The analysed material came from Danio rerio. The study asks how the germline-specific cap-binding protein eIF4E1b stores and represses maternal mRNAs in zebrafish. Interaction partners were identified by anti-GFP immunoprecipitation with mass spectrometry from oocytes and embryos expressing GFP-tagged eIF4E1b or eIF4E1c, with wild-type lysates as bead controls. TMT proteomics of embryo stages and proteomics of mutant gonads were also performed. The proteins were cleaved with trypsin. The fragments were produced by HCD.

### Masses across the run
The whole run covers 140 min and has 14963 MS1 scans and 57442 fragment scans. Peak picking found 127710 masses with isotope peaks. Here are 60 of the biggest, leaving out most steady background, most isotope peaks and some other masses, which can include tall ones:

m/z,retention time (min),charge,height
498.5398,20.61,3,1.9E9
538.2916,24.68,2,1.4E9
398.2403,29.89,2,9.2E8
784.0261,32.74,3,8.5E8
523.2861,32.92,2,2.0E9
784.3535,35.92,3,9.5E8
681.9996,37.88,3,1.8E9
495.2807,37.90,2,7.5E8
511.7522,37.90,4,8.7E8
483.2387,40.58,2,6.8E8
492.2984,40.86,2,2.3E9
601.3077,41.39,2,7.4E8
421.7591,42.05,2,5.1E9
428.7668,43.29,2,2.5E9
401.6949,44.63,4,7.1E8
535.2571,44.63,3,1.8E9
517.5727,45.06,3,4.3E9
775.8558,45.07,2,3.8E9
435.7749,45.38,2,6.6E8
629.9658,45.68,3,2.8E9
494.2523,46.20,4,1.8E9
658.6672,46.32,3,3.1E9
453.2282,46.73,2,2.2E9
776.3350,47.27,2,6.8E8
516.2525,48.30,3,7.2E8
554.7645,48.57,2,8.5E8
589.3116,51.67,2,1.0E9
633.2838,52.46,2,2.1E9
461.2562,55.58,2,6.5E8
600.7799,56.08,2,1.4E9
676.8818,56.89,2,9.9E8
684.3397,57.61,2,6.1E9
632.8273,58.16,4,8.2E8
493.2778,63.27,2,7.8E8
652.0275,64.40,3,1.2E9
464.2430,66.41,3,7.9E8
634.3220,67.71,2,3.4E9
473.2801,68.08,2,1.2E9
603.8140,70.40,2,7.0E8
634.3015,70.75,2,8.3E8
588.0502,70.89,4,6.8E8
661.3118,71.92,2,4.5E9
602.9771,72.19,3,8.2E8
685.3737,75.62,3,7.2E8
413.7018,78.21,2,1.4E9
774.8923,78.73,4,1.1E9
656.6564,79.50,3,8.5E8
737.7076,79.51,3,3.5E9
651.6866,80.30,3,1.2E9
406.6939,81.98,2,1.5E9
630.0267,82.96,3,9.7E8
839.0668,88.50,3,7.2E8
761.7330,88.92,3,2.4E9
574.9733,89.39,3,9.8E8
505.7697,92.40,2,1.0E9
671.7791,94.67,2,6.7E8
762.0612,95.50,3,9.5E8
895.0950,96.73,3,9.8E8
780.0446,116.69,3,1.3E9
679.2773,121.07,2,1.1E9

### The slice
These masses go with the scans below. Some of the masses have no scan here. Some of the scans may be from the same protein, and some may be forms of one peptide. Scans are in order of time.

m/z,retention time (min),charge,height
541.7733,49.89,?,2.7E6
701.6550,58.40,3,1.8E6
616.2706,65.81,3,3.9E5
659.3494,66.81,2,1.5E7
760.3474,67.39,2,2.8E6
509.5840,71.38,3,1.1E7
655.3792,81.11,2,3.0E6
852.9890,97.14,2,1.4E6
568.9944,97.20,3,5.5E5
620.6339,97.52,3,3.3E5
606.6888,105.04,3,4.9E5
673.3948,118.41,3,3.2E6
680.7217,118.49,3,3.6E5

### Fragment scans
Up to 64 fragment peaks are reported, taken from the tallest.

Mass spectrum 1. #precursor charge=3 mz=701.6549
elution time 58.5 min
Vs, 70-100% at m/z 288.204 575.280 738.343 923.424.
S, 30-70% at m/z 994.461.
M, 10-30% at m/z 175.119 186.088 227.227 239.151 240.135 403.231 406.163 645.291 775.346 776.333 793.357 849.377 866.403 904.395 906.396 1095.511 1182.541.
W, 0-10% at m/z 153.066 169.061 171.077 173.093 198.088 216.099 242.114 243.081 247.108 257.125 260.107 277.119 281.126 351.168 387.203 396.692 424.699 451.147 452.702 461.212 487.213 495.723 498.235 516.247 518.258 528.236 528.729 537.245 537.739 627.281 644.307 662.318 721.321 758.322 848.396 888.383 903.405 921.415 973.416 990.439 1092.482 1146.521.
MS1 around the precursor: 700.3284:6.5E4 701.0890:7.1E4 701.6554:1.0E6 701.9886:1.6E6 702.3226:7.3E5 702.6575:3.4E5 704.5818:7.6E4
Peak annotations: int. TA (173.093), y1 (175.119), int. GQ (186.088), int. QS-H2O (198.088), int. QS (216.099), b2-H2O (239.151), b2-NH3 (240.135), int. AGQ (257.125), int. MQ (260.107), int. FE (277.119), y2 (288.204), b3-NH3 (387.203), y3 (403.231), int. FEE (406.163), y7-H2O^2 (424.699), int. YGDD (451.147), b7-NH3^2 (452.702), b7^2 (461.212), b8-H2O^2 (495.723), b4-NH3 (516.247), y4 (518.258), y5 (575.280), b5-H2O (644.307), b5-NH3 (645.291), b5 (662.318), y13^2 (721.321), y6 (738.343), b6-H2O (775.346), b6-NH3 (776.333), b6 (793.357), y7-H2O (848.396), y7-NH3 (849.377), y7 (866.403), b7-H2O (903.405), b7-NH3 (904.395), y8-NH3 (906.396), b7 (921.415), y8 (923.424), b8-H2O (990.439), y9 (994.461), y10 (1095.511), y11 (1182.541)
ID: QKFEEMQSTAGQYGDDLR
Probability: 99%
Source protein: a variant or close relative of Keratin, type II cytoskeletal 8 (krt8, Q6NWF6)

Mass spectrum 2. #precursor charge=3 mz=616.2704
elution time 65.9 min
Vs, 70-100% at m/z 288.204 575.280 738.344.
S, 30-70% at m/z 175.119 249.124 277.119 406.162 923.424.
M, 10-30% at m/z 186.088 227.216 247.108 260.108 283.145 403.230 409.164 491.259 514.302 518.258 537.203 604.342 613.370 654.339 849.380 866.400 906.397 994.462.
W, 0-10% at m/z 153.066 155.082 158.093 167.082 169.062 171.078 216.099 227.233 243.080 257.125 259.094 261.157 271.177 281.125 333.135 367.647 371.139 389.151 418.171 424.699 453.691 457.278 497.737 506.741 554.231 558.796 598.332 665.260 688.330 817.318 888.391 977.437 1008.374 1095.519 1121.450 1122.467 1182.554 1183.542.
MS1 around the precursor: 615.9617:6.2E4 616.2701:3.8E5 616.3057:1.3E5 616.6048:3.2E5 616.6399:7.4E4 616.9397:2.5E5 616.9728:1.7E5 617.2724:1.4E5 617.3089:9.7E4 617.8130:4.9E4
Relative to scan 1, the neutral mass is about 256.15 Da lighter. Shared peaks include that scan's y3, y4, y5, y6, y7, y8, y9 and y10. Shifted by that mass: that scan's b5 to 406.162 (b3 here), b6 to 537.203 (b4 here), b7 to 665.260 (b5 here).
Peak annotations: y1-NH3 (158.093), y1 (175.119), int. GQ (186.088), int. QS (216.099), a2 (249.124), int. AGQ (257.125), int. EE (259.094), int. MQ (260.108), y2-NH3 (271.177), b2 (277.119), y2 (288.204), int. EMQ-H2O (371.139), int. EMQ (389.151), y3 (403.230), b3 (406.162), y7-H2O^2 (424.699), y9^2 (497.737), y4 (518.258), b4 (537.203), y5 (575.280), b5 (665.260), y6 (738.344), y7-NH3 (849.380), y7 (866.400), y8-NH3 (906.397), y8 (923.424), y9-NH3 (977.437), y9 (994.462), y10 (1095.519)
ID: FEEMQSTAGQYGDDLR
Probability: 99%
Source protein: a variant or close relative of Keratin, type II cytoskeletal 8 (krt8, Q6NWF6)

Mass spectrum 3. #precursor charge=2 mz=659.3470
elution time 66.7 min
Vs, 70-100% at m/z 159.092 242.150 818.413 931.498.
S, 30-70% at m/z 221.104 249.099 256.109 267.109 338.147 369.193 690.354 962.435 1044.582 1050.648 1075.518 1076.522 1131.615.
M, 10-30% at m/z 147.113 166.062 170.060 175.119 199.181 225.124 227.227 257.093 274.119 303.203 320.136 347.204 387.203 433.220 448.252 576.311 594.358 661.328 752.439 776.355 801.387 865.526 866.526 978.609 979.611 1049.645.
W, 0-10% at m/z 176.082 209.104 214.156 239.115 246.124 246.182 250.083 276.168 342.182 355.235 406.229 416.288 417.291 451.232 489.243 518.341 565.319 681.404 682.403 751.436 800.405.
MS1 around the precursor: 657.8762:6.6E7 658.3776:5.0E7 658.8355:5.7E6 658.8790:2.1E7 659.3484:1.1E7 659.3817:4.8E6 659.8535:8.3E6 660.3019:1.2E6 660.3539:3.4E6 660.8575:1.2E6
Peak annotations: imm. W (159.092), y1 (175.119), int. LQ-CO (214.156), int. LQ (242.150), a2 (246.124), b2-H2O (256.109), b2 (274.119), y2 (276.168), y3 (347.204), int. LLQ (355.235), b3-H2O (369.193), b3 (387.203), y4 (448.252), y5 (576.311), y6 (690.354), y7-H2O (800.405), y7-NH3 (801.387), y7 (818.413), y8 (931.498), y9 (1044.582), y10 (1131.615)
ID: WSLLQNQTATR
Probability: 90%
Source protein: Keratin, type II cytoskeletal 8 (krt8, Q6NWF6) (or a close relative)
Looks chimeric with: EHALLAYTLGVK, 2+, precursor 657.88. Ions: y1 (147.113), y2 (246.182), b2 (267.109), y3 (303.203), b3 (338.147), y4 (416.288), b4 (451.232), y7 (751.436)

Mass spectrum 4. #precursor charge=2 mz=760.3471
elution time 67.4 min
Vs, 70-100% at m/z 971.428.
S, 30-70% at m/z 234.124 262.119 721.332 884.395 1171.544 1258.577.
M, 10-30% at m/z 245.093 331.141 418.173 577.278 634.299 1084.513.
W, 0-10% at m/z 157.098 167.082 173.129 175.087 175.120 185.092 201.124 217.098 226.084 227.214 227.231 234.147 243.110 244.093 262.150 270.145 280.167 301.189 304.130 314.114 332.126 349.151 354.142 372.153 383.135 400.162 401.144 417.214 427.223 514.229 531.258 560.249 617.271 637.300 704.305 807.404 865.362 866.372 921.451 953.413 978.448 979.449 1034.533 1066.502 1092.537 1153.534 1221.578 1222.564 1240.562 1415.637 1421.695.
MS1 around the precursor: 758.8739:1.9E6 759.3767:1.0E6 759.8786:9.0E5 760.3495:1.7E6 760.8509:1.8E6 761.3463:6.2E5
Peak annotations: int. PS-CO (157.098), int. PS-H2O (167.082), int. SL-CO (173.129), y1 (175.120), int. PS (185.092), int. SL (201.124), a2 (234.124), b2-NH3 (245.093), b2 (262.119), y2 (262.150), b3-H2O (331.141), b3-NH3 (332.126), b3 (349.151), b4-H2O (418.173), b5-H2O (531.258), y5-NH3 (560.249), y5 (577.278), y6-NH3 (617.271), y6 (634.299), y7-NH3 (704.305), y7 (721.332), y8 (884.395), y9-H2O (953.413), y9 (971.428), y10-H2O (1066.502), y10 (1084.513), y11-H2O (1153.534), y11 (1171.544), y12-H2O (1240.562), y12 (1258.577)
ID: NFSSLSYSGPSMSR
Probability: 99%
Source protein: Keratin, type II cytoskeletal 8 (krt8, Q6NWF6) (or a close relative)

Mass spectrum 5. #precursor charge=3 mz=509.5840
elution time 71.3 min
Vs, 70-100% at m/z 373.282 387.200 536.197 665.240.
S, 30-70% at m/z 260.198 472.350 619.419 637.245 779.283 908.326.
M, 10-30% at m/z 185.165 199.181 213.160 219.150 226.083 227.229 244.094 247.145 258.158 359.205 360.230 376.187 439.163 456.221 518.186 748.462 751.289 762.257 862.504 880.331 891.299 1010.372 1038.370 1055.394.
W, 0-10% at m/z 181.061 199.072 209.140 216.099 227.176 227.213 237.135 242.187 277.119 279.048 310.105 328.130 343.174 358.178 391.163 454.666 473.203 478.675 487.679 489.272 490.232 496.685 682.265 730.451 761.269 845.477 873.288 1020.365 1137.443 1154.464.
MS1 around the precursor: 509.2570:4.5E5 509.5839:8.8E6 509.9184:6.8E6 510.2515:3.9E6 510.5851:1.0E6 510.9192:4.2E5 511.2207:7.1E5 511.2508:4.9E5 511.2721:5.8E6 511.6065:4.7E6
Peak annotations: int. VL-CO (185.165), int. LI-CO (199.181), int. VL (213.160), int. EN-CO (216.099), int. FV-CO (219.150), int. EN-H2O (226.083), int. LI (227.176), y2-H2O (242.187), int. EN (244.094), int. FV (247.145), b2 (258.158), y2 (260.198), int. EF (277.119), int. EC[+45.9877] (279.048), int. EFV-H2O (358.178), a3 (359.205), int. FVL (360.230), y3 (373.282), int. EFV (376.187), b3 (387.200), int. NEF (391.163), b7^2 (454.666), y4 (472.350), int. EFVL (489.272), int. NEFV (490.232), b4-H2O (518.186), b4 (536.197), y5 (619.419), a5 (637.245), b5 (665.240), y6-H2O (730.451), y6 (748.462), a6 (751.289), b6-H2O (761.269), b6-NH3 (762.257), b6 (779.283), y7-NH3 (845.477), y7 (862.504), a7 (880.331), b7-NH3 (891.299), b7 (908.326), b8-NH3 (1038.370), b8 (1055.394), b9-NH3 (1137.443), b9 (1154.464)
ID: RTEC[+45.9877]ENEFVLIK
Probability: 90%
Source protein: Keratin, type II cytoskeletal 8 (krt8, Q6NWF6) (or a close relative)

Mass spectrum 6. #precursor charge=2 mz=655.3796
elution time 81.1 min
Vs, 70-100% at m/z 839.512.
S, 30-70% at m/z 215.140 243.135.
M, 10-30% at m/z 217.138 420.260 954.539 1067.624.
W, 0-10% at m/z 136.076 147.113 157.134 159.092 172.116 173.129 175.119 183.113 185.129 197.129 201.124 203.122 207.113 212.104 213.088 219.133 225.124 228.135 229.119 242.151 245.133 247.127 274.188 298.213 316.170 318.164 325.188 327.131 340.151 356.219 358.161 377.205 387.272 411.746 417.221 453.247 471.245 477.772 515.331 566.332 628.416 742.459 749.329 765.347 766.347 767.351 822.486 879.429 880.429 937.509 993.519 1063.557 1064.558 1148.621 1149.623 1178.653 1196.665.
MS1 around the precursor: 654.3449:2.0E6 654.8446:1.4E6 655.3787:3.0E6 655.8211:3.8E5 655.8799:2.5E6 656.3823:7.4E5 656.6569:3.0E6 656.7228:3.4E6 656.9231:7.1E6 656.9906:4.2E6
Peak annotations: y1 (175.119), int. ID-CO (201.124), int. PN (212.104), int. DP (213.088), a2 (215.140), b2-H2O (225.124), int. NI (228.135), int. ID (229.119), int. IQ (242.151), b2 (243.135), y2 (274.188), int. PNI (325.188), int. DPN (327.131), int. EID-H2O (340.151), b3 (356.219), int. EID (358.161), y3 (387.272), y7-NH3^2 (411.746), y7^2 (420.260), int. PNIQ (453.247), b4 (471.245), y8^2 (477.772), y4 (515.331), int. PNIQI (566.332), y5 (628.416), y6 (742.459), y7-NH3 (822.486), y7 (839.512), y8-NH3 (937.509), y8 (954.539), y9 (1067.624), y10-H2O (1178.653), y10 (1196.665)
ID: LEIDPNIQIVR
Probability: 99%
Source protein: Keratin, type II cytoskeletal 8 (krt8, Q6NWF6) (or a close relative)

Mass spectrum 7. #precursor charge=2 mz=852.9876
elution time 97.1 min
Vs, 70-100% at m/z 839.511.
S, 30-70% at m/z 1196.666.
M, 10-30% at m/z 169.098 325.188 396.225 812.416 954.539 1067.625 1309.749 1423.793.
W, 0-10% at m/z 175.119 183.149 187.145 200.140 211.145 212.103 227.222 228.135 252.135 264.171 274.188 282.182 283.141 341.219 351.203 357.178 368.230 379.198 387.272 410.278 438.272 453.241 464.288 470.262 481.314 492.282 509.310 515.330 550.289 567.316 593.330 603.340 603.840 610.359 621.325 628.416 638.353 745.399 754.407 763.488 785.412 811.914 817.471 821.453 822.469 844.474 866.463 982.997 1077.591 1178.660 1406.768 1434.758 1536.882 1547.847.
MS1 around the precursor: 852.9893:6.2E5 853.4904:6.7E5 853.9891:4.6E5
Compared with scan 6, this peptide measures about 395.22 Da heavier. The peaks in common include scan 6's y2, y3, y4, y5, y7, y8, y9 and y10. Shifted by that mass: that scan's b2 to 638.353 (b6 here), b4 to 866.463 (b8 here).
Peak annotations: b2 (169.098), y1 (175.119), int. PL-CO (183.149), int. LN-CO (200.140), int. PL (211.145), int. PN (212.103), int. LN (228.135), b3-H2O (264.171), y2 (274.188), b3 (282.182), int. PLN (325.188), int. LNL (341.219), int. NLE (357.178), a4 (368.230), b4-NH3 (379.198), y3 (387.272), b4 (396.225), int. PLNL (438.272), int. LNLE (470.262), a5 (481.314), b5-NH3 (492.282), b5 (509.310), y4 (515.330), int. PLNLE (567.316), a6 (610.359), b6-NH3 (621.325), y5 (628.416), b6 (638.353), y14^2 (817.471), y7 (839.511), precursor-NH3^2 (844.474), b8 (866.463), y8 (954.539), y9 (1067.625), y10-H2O (1178.660), y10 (1196.666), y11 (1309.749), y12-NH3 (1406.768), y12 (1423.793), y13 (1536.882)
ID: APLNLEIDPNIQIVR
Probability: 99%
Source protein: Keratin, type II cytoskeletal 8 (krt8, Q6NWF6) (or a close relative)

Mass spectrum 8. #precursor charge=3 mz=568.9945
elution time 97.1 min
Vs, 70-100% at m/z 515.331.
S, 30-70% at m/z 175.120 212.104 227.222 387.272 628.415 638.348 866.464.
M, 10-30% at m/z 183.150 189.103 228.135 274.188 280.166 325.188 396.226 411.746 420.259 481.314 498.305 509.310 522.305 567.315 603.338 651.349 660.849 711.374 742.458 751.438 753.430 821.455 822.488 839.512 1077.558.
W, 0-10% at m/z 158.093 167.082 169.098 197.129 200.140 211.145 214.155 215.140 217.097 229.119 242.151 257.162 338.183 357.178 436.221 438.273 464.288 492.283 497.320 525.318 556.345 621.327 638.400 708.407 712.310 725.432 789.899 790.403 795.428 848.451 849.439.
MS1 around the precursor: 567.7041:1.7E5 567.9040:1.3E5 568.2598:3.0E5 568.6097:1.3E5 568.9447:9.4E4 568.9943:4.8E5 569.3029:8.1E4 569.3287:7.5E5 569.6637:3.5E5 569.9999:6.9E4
The same neutral mass as scan 7, at another charge and at about the same time. The peaks in common include that scan's b6, b8, y1, y2, y3, y4, y5 and y7.
Peak annotations: y1-NH3 (158.093), b2 (169.098), y1 (175.120), int. PL-CO (183.150), int. LN-CO (200.140), int. PL (211.145), int. PN (212.104), int. IQ-CO (214.155), int. LN (228.135), int. ID (229.119), int. IQ (242.151), y2-NH3 (257.162), y2 (274.188), int. PLN (325.188), int. NLE (357.178), y3 (387.272), b4 (396.226), y7-NH3^2 (411.746), y7^2 (420.259), int. PLNL (438.273), a5 (481.314), b5-NH3 (492.283), y4-H2O (497.320), y4-NH3 (498.305), b5 (509.310), y4 (515.331), int. PLNLE (567.315), b6-NH3 (621.327), y5 (628.415), b6 (638.348), y6-NH3 (725.432), y6 (742.458), b7 (751.438), y7-NH3 (822.488), y7 (839.512), b8-H2O (848.451), b8-NH3 (849.439), b8 (866.464), b10 (1077.558)
ID: APLNLEIDPNIQIVR
Probability: 99%
Source protein: Keratin, type II cytoskeletal 8 (krt8, Q6NWF6) (or a close relative)

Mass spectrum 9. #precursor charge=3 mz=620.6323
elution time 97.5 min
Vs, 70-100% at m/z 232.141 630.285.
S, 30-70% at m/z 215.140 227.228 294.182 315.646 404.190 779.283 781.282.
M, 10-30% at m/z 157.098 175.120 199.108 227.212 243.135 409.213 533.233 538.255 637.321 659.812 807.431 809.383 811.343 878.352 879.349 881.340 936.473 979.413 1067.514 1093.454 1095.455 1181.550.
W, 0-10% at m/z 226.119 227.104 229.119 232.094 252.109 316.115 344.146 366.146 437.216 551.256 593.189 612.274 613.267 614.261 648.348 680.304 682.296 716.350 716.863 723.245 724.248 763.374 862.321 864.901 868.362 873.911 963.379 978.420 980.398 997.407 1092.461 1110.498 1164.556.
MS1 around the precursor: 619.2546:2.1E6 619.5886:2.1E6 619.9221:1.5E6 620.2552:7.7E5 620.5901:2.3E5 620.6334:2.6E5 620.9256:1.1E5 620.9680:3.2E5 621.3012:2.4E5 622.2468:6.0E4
Peak annotations: a2 (215.140), b2 (243.135), y2 (294.182), int. EAD (316.115), int. VED (344.146), y3 (409.213), int. ADLH (437.216), y4 (538.255), y5 (637.321), y11^2 (659.812), y12^2 (716.350), y7 (807.431), y14^2 (809.383), y15-H2O^2 (864.901), y15^2 (873.911), y8 (936.473), y9 (1067.514), b10-NH3 (1093.454), b10 (1110.498), y10 (1181.550)
ID: LEADLHNMQ(deam)GLVEDFK
Probability: 99%
Source protein: Keratin, type II cytoskeletal 8 (krt8, Q6NWF6) (or a close relative)

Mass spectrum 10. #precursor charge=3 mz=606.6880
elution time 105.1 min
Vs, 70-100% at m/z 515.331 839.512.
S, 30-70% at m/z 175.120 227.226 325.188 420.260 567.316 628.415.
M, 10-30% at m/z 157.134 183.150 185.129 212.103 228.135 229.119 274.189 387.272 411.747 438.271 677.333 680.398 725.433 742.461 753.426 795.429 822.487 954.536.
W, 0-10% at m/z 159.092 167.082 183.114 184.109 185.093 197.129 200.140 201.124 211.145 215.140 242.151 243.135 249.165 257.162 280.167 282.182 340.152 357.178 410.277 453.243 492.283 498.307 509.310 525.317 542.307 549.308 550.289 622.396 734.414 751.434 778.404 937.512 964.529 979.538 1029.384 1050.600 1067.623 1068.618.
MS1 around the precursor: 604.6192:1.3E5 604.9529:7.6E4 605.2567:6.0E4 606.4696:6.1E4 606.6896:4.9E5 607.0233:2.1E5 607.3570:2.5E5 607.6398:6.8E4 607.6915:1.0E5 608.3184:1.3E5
Against scan 8, this peptide measures about 113.08 Da heavier. The peaks in common include scan 8's y1, y2, y3, y4, y5, y6, y7 and y7^2. Moved by the same mass: scan 8's b2 to 282.182 (b3 here), b4 to 509.310 (b5 here), b5 to 622.396 (b6 here), b6 to 751.434 (b7 here).
Peak annotations: a2 (157.134), y1 (175.120), int. PL-CO (183.150), int. PN-CO (184.109), b2 (185.129), int. LN-CO (200.140), int. ID-CO (201.124), int. PL (211.145), int. PN (212.103), int. LE-CO (215.140), int. LN (228.135), int. ID (229.119), int. IQ (242.151), int. LE (243.135), y2-NH3 (257.162), y2 (274.189), b3 (282.182), int. PLN (325.188), int. NLE (357.178), y3 (387.272), y7-NH3^2 (411.747), y7^2 (420.260), int. PLNL (438.271), b5-NH3 (492.283), y4-NH3 (498.307), b5 (509.310), y4 (515.331), int. PLNLE (567.316), b6 (622.396), y5 (628.415), int. PLNLEI (680.398), y6-NH3 (725.433), b7-NH3 (734.414), y6 (742.461), b7 (751.434), y7-NH3 (822.487), y7 (839.512), y8-NH3 (937.512), y8 (954.536), y9-NH3 (1050.600), y9 (1067.623), y9 iso1 (1068.618)
ID: LAPLNLEIDPNIQIVR
Probability: 99%
Source protein: Keratin, type II cytoskeletal 8 (krt8, Q6NWF6) (or a close relative)

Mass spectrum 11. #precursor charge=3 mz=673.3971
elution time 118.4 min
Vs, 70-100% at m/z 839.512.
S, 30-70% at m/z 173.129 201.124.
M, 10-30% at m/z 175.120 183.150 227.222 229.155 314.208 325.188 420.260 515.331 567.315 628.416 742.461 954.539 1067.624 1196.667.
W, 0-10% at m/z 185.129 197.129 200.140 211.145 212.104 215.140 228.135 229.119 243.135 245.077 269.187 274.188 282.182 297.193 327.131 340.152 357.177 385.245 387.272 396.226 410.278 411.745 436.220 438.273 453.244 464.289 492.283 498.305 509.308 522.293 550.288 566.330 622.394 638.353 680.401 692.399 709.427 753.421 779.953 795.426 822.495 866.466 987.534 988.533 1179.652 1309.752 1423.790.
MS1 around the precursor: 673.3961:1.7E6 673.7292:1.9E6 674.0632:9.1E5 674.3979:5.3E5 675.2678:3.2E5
Against scan 10, this peptide measures about 200.13 Da heavier. Shared peaks include scan 10's y3, y4, y5, y6, y7, y7^2, y8 and y9. Shifted by that mass: scan 10's b5 to 709.427 (b7 here).
Peak annotations: a2 (173.129), y1 (175.120), int. PL-CO (183.150), int. LA (185.129), int. LN-CO (200.140), b2 (201.124), int. PL (211.145), int. PN (212.104), int. LE-CO (215.140), int. LN (228.135), int. ID (229.119), int. LE (243.135), y2 (274.188), int. LAP (282.182), b3 (314.208), int. PLN (325.188), int. DPN (327.131), int. NLE (357.177), b4 (385.245), y3 (387.272), int. APLN (396.226), y7-NH3^2 (411.745), y7^2 (420.260), int. PLNL (438.273), int. PNIQ (453.244), b5-H2O (464.289), y4-NH3 (498.305), y4 (515.331), int. PNIQI (566.330), int. PLNLE (567.315), y5 (628.416), int. PLNLEI (680.401), b7-NH3 (692.399), b7 (709.427), y6 (742.461), y7 (839.512), y8 (954.539), y9 (1067.624), y10 (1196.667), y11 (1309.752), y12 (1423.790)
ID: SLLAPLNLEIDPNIQIVR
Probability: 99%
Source protein: Keratin, type II cytoskeletal 8 (krt8, Q6NWF6) (or a close relative)

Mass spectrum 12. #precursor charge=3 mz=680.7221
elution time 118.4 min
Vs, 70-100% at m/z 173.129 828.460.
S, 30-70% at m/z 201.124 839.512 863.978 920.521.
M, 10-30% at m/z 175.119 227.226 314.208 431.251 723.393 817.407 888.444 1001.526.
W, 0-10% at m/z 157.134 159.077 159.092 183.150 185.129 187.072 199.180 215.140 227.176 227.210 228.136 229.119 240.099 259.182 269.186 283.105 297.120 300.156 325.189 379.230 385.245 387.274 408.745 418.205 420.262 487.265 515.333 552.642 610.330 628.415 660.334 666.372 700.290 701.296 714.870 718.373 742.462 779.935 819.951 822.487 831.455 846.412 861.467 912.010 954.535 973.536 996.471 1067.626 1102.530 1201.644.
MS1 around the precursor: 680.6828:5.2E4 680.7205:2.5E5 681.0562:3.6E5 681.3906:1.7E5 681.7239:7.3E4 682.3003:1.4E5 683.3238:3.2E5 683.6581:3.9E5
Compared with scan 11, this peptide measures about 21.97 Da heavier. Recurring here: that scan's y3, y4, y5, y6, y7, y7^2, y8 and y9.
Peak annotations: int. LA-CO (157.134), a2 (173.129), y1 (175.119), int. LA (185.129), int. LL-CO (199.180), b2 (201.124), int. LL (227.176), int. LN (228.136), int. ID (229.119), b3 (314.208), int. PLN (325.189), b4 (385.245), y3 (387.274), y7^2 (420.262), y4 (515.333), y5 (628.415), y11^2 (666.372), y12^2 (723.393), y6 (742.462), y13^2 (779.935), y14-NH3^2 (819.951), y7-NH3 (822.487), y14^2 (828.460), y7 (839.512), y15^2 (863.978), y16-NH3^2 (912.010), y16^2 (920.521), y8 (954.535), b9 (973.536), y9 (1067.626), b11 (1201.644)
ID: SLLAPLNLEIDPNIQIVR + a sodium ion in place of a proton (+21.982 Da) (site open)
Probability: 90%
Source protein: Keratin, type II cytoskeletal 8 (krt8, Q6NWF6) (or a close relative)

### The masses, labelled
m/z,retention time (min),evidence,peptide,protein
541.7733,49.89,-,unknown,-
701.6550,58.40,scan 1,QKFEEMQSTAGQYGDDLR,a variant or close relative of krt8
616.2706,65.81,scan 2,FEEMQSTAGQYGDDLR,a variant or close relative of krt8
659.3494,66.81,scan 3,WSLLQNQTATR,krt8 (or a close relative)
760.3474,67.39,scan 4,NFSSLSYSGPSMSR,krt8 (or a close relative)
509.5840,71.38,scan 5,RTEC[+45.9877]ENEFVLIK,krt8 (or a close relative)
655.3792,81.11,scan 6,LEIDPNIQIVR,krt8 (or a close relative)
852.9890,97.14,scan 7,APLNLEIDPNIQIVR,krt8 (or a close relative)
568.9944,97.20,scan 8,APLNLEIDPNIQIVR,krt8 (or a close relative)
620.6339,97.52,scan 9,LEADLHNMQ(deam)GLVEDFK,krt8 (or a close relative)
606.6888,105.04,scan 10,LAPLNLEIDPNIQIVR,krt8 (or a close relative)
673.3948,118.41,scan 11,SLLAPLNLEIDPNIQIVR,krt8 (or a close relative)
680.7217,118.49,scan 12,"SLLAPLNLEIDPNIQIVR and a sodium ion in place of a proton (+21.982 Da), position not fixed by the fragments",krt8 (or a close relative)

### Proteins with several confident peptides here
- Scans 1, 2, 3, 4, 5, 6, 7, 8, 9, 10, 11 and 12: 10 peptides of Keratin, type II cytoskeletal 8 (krt8, Q6NWF6) or of its close relatives.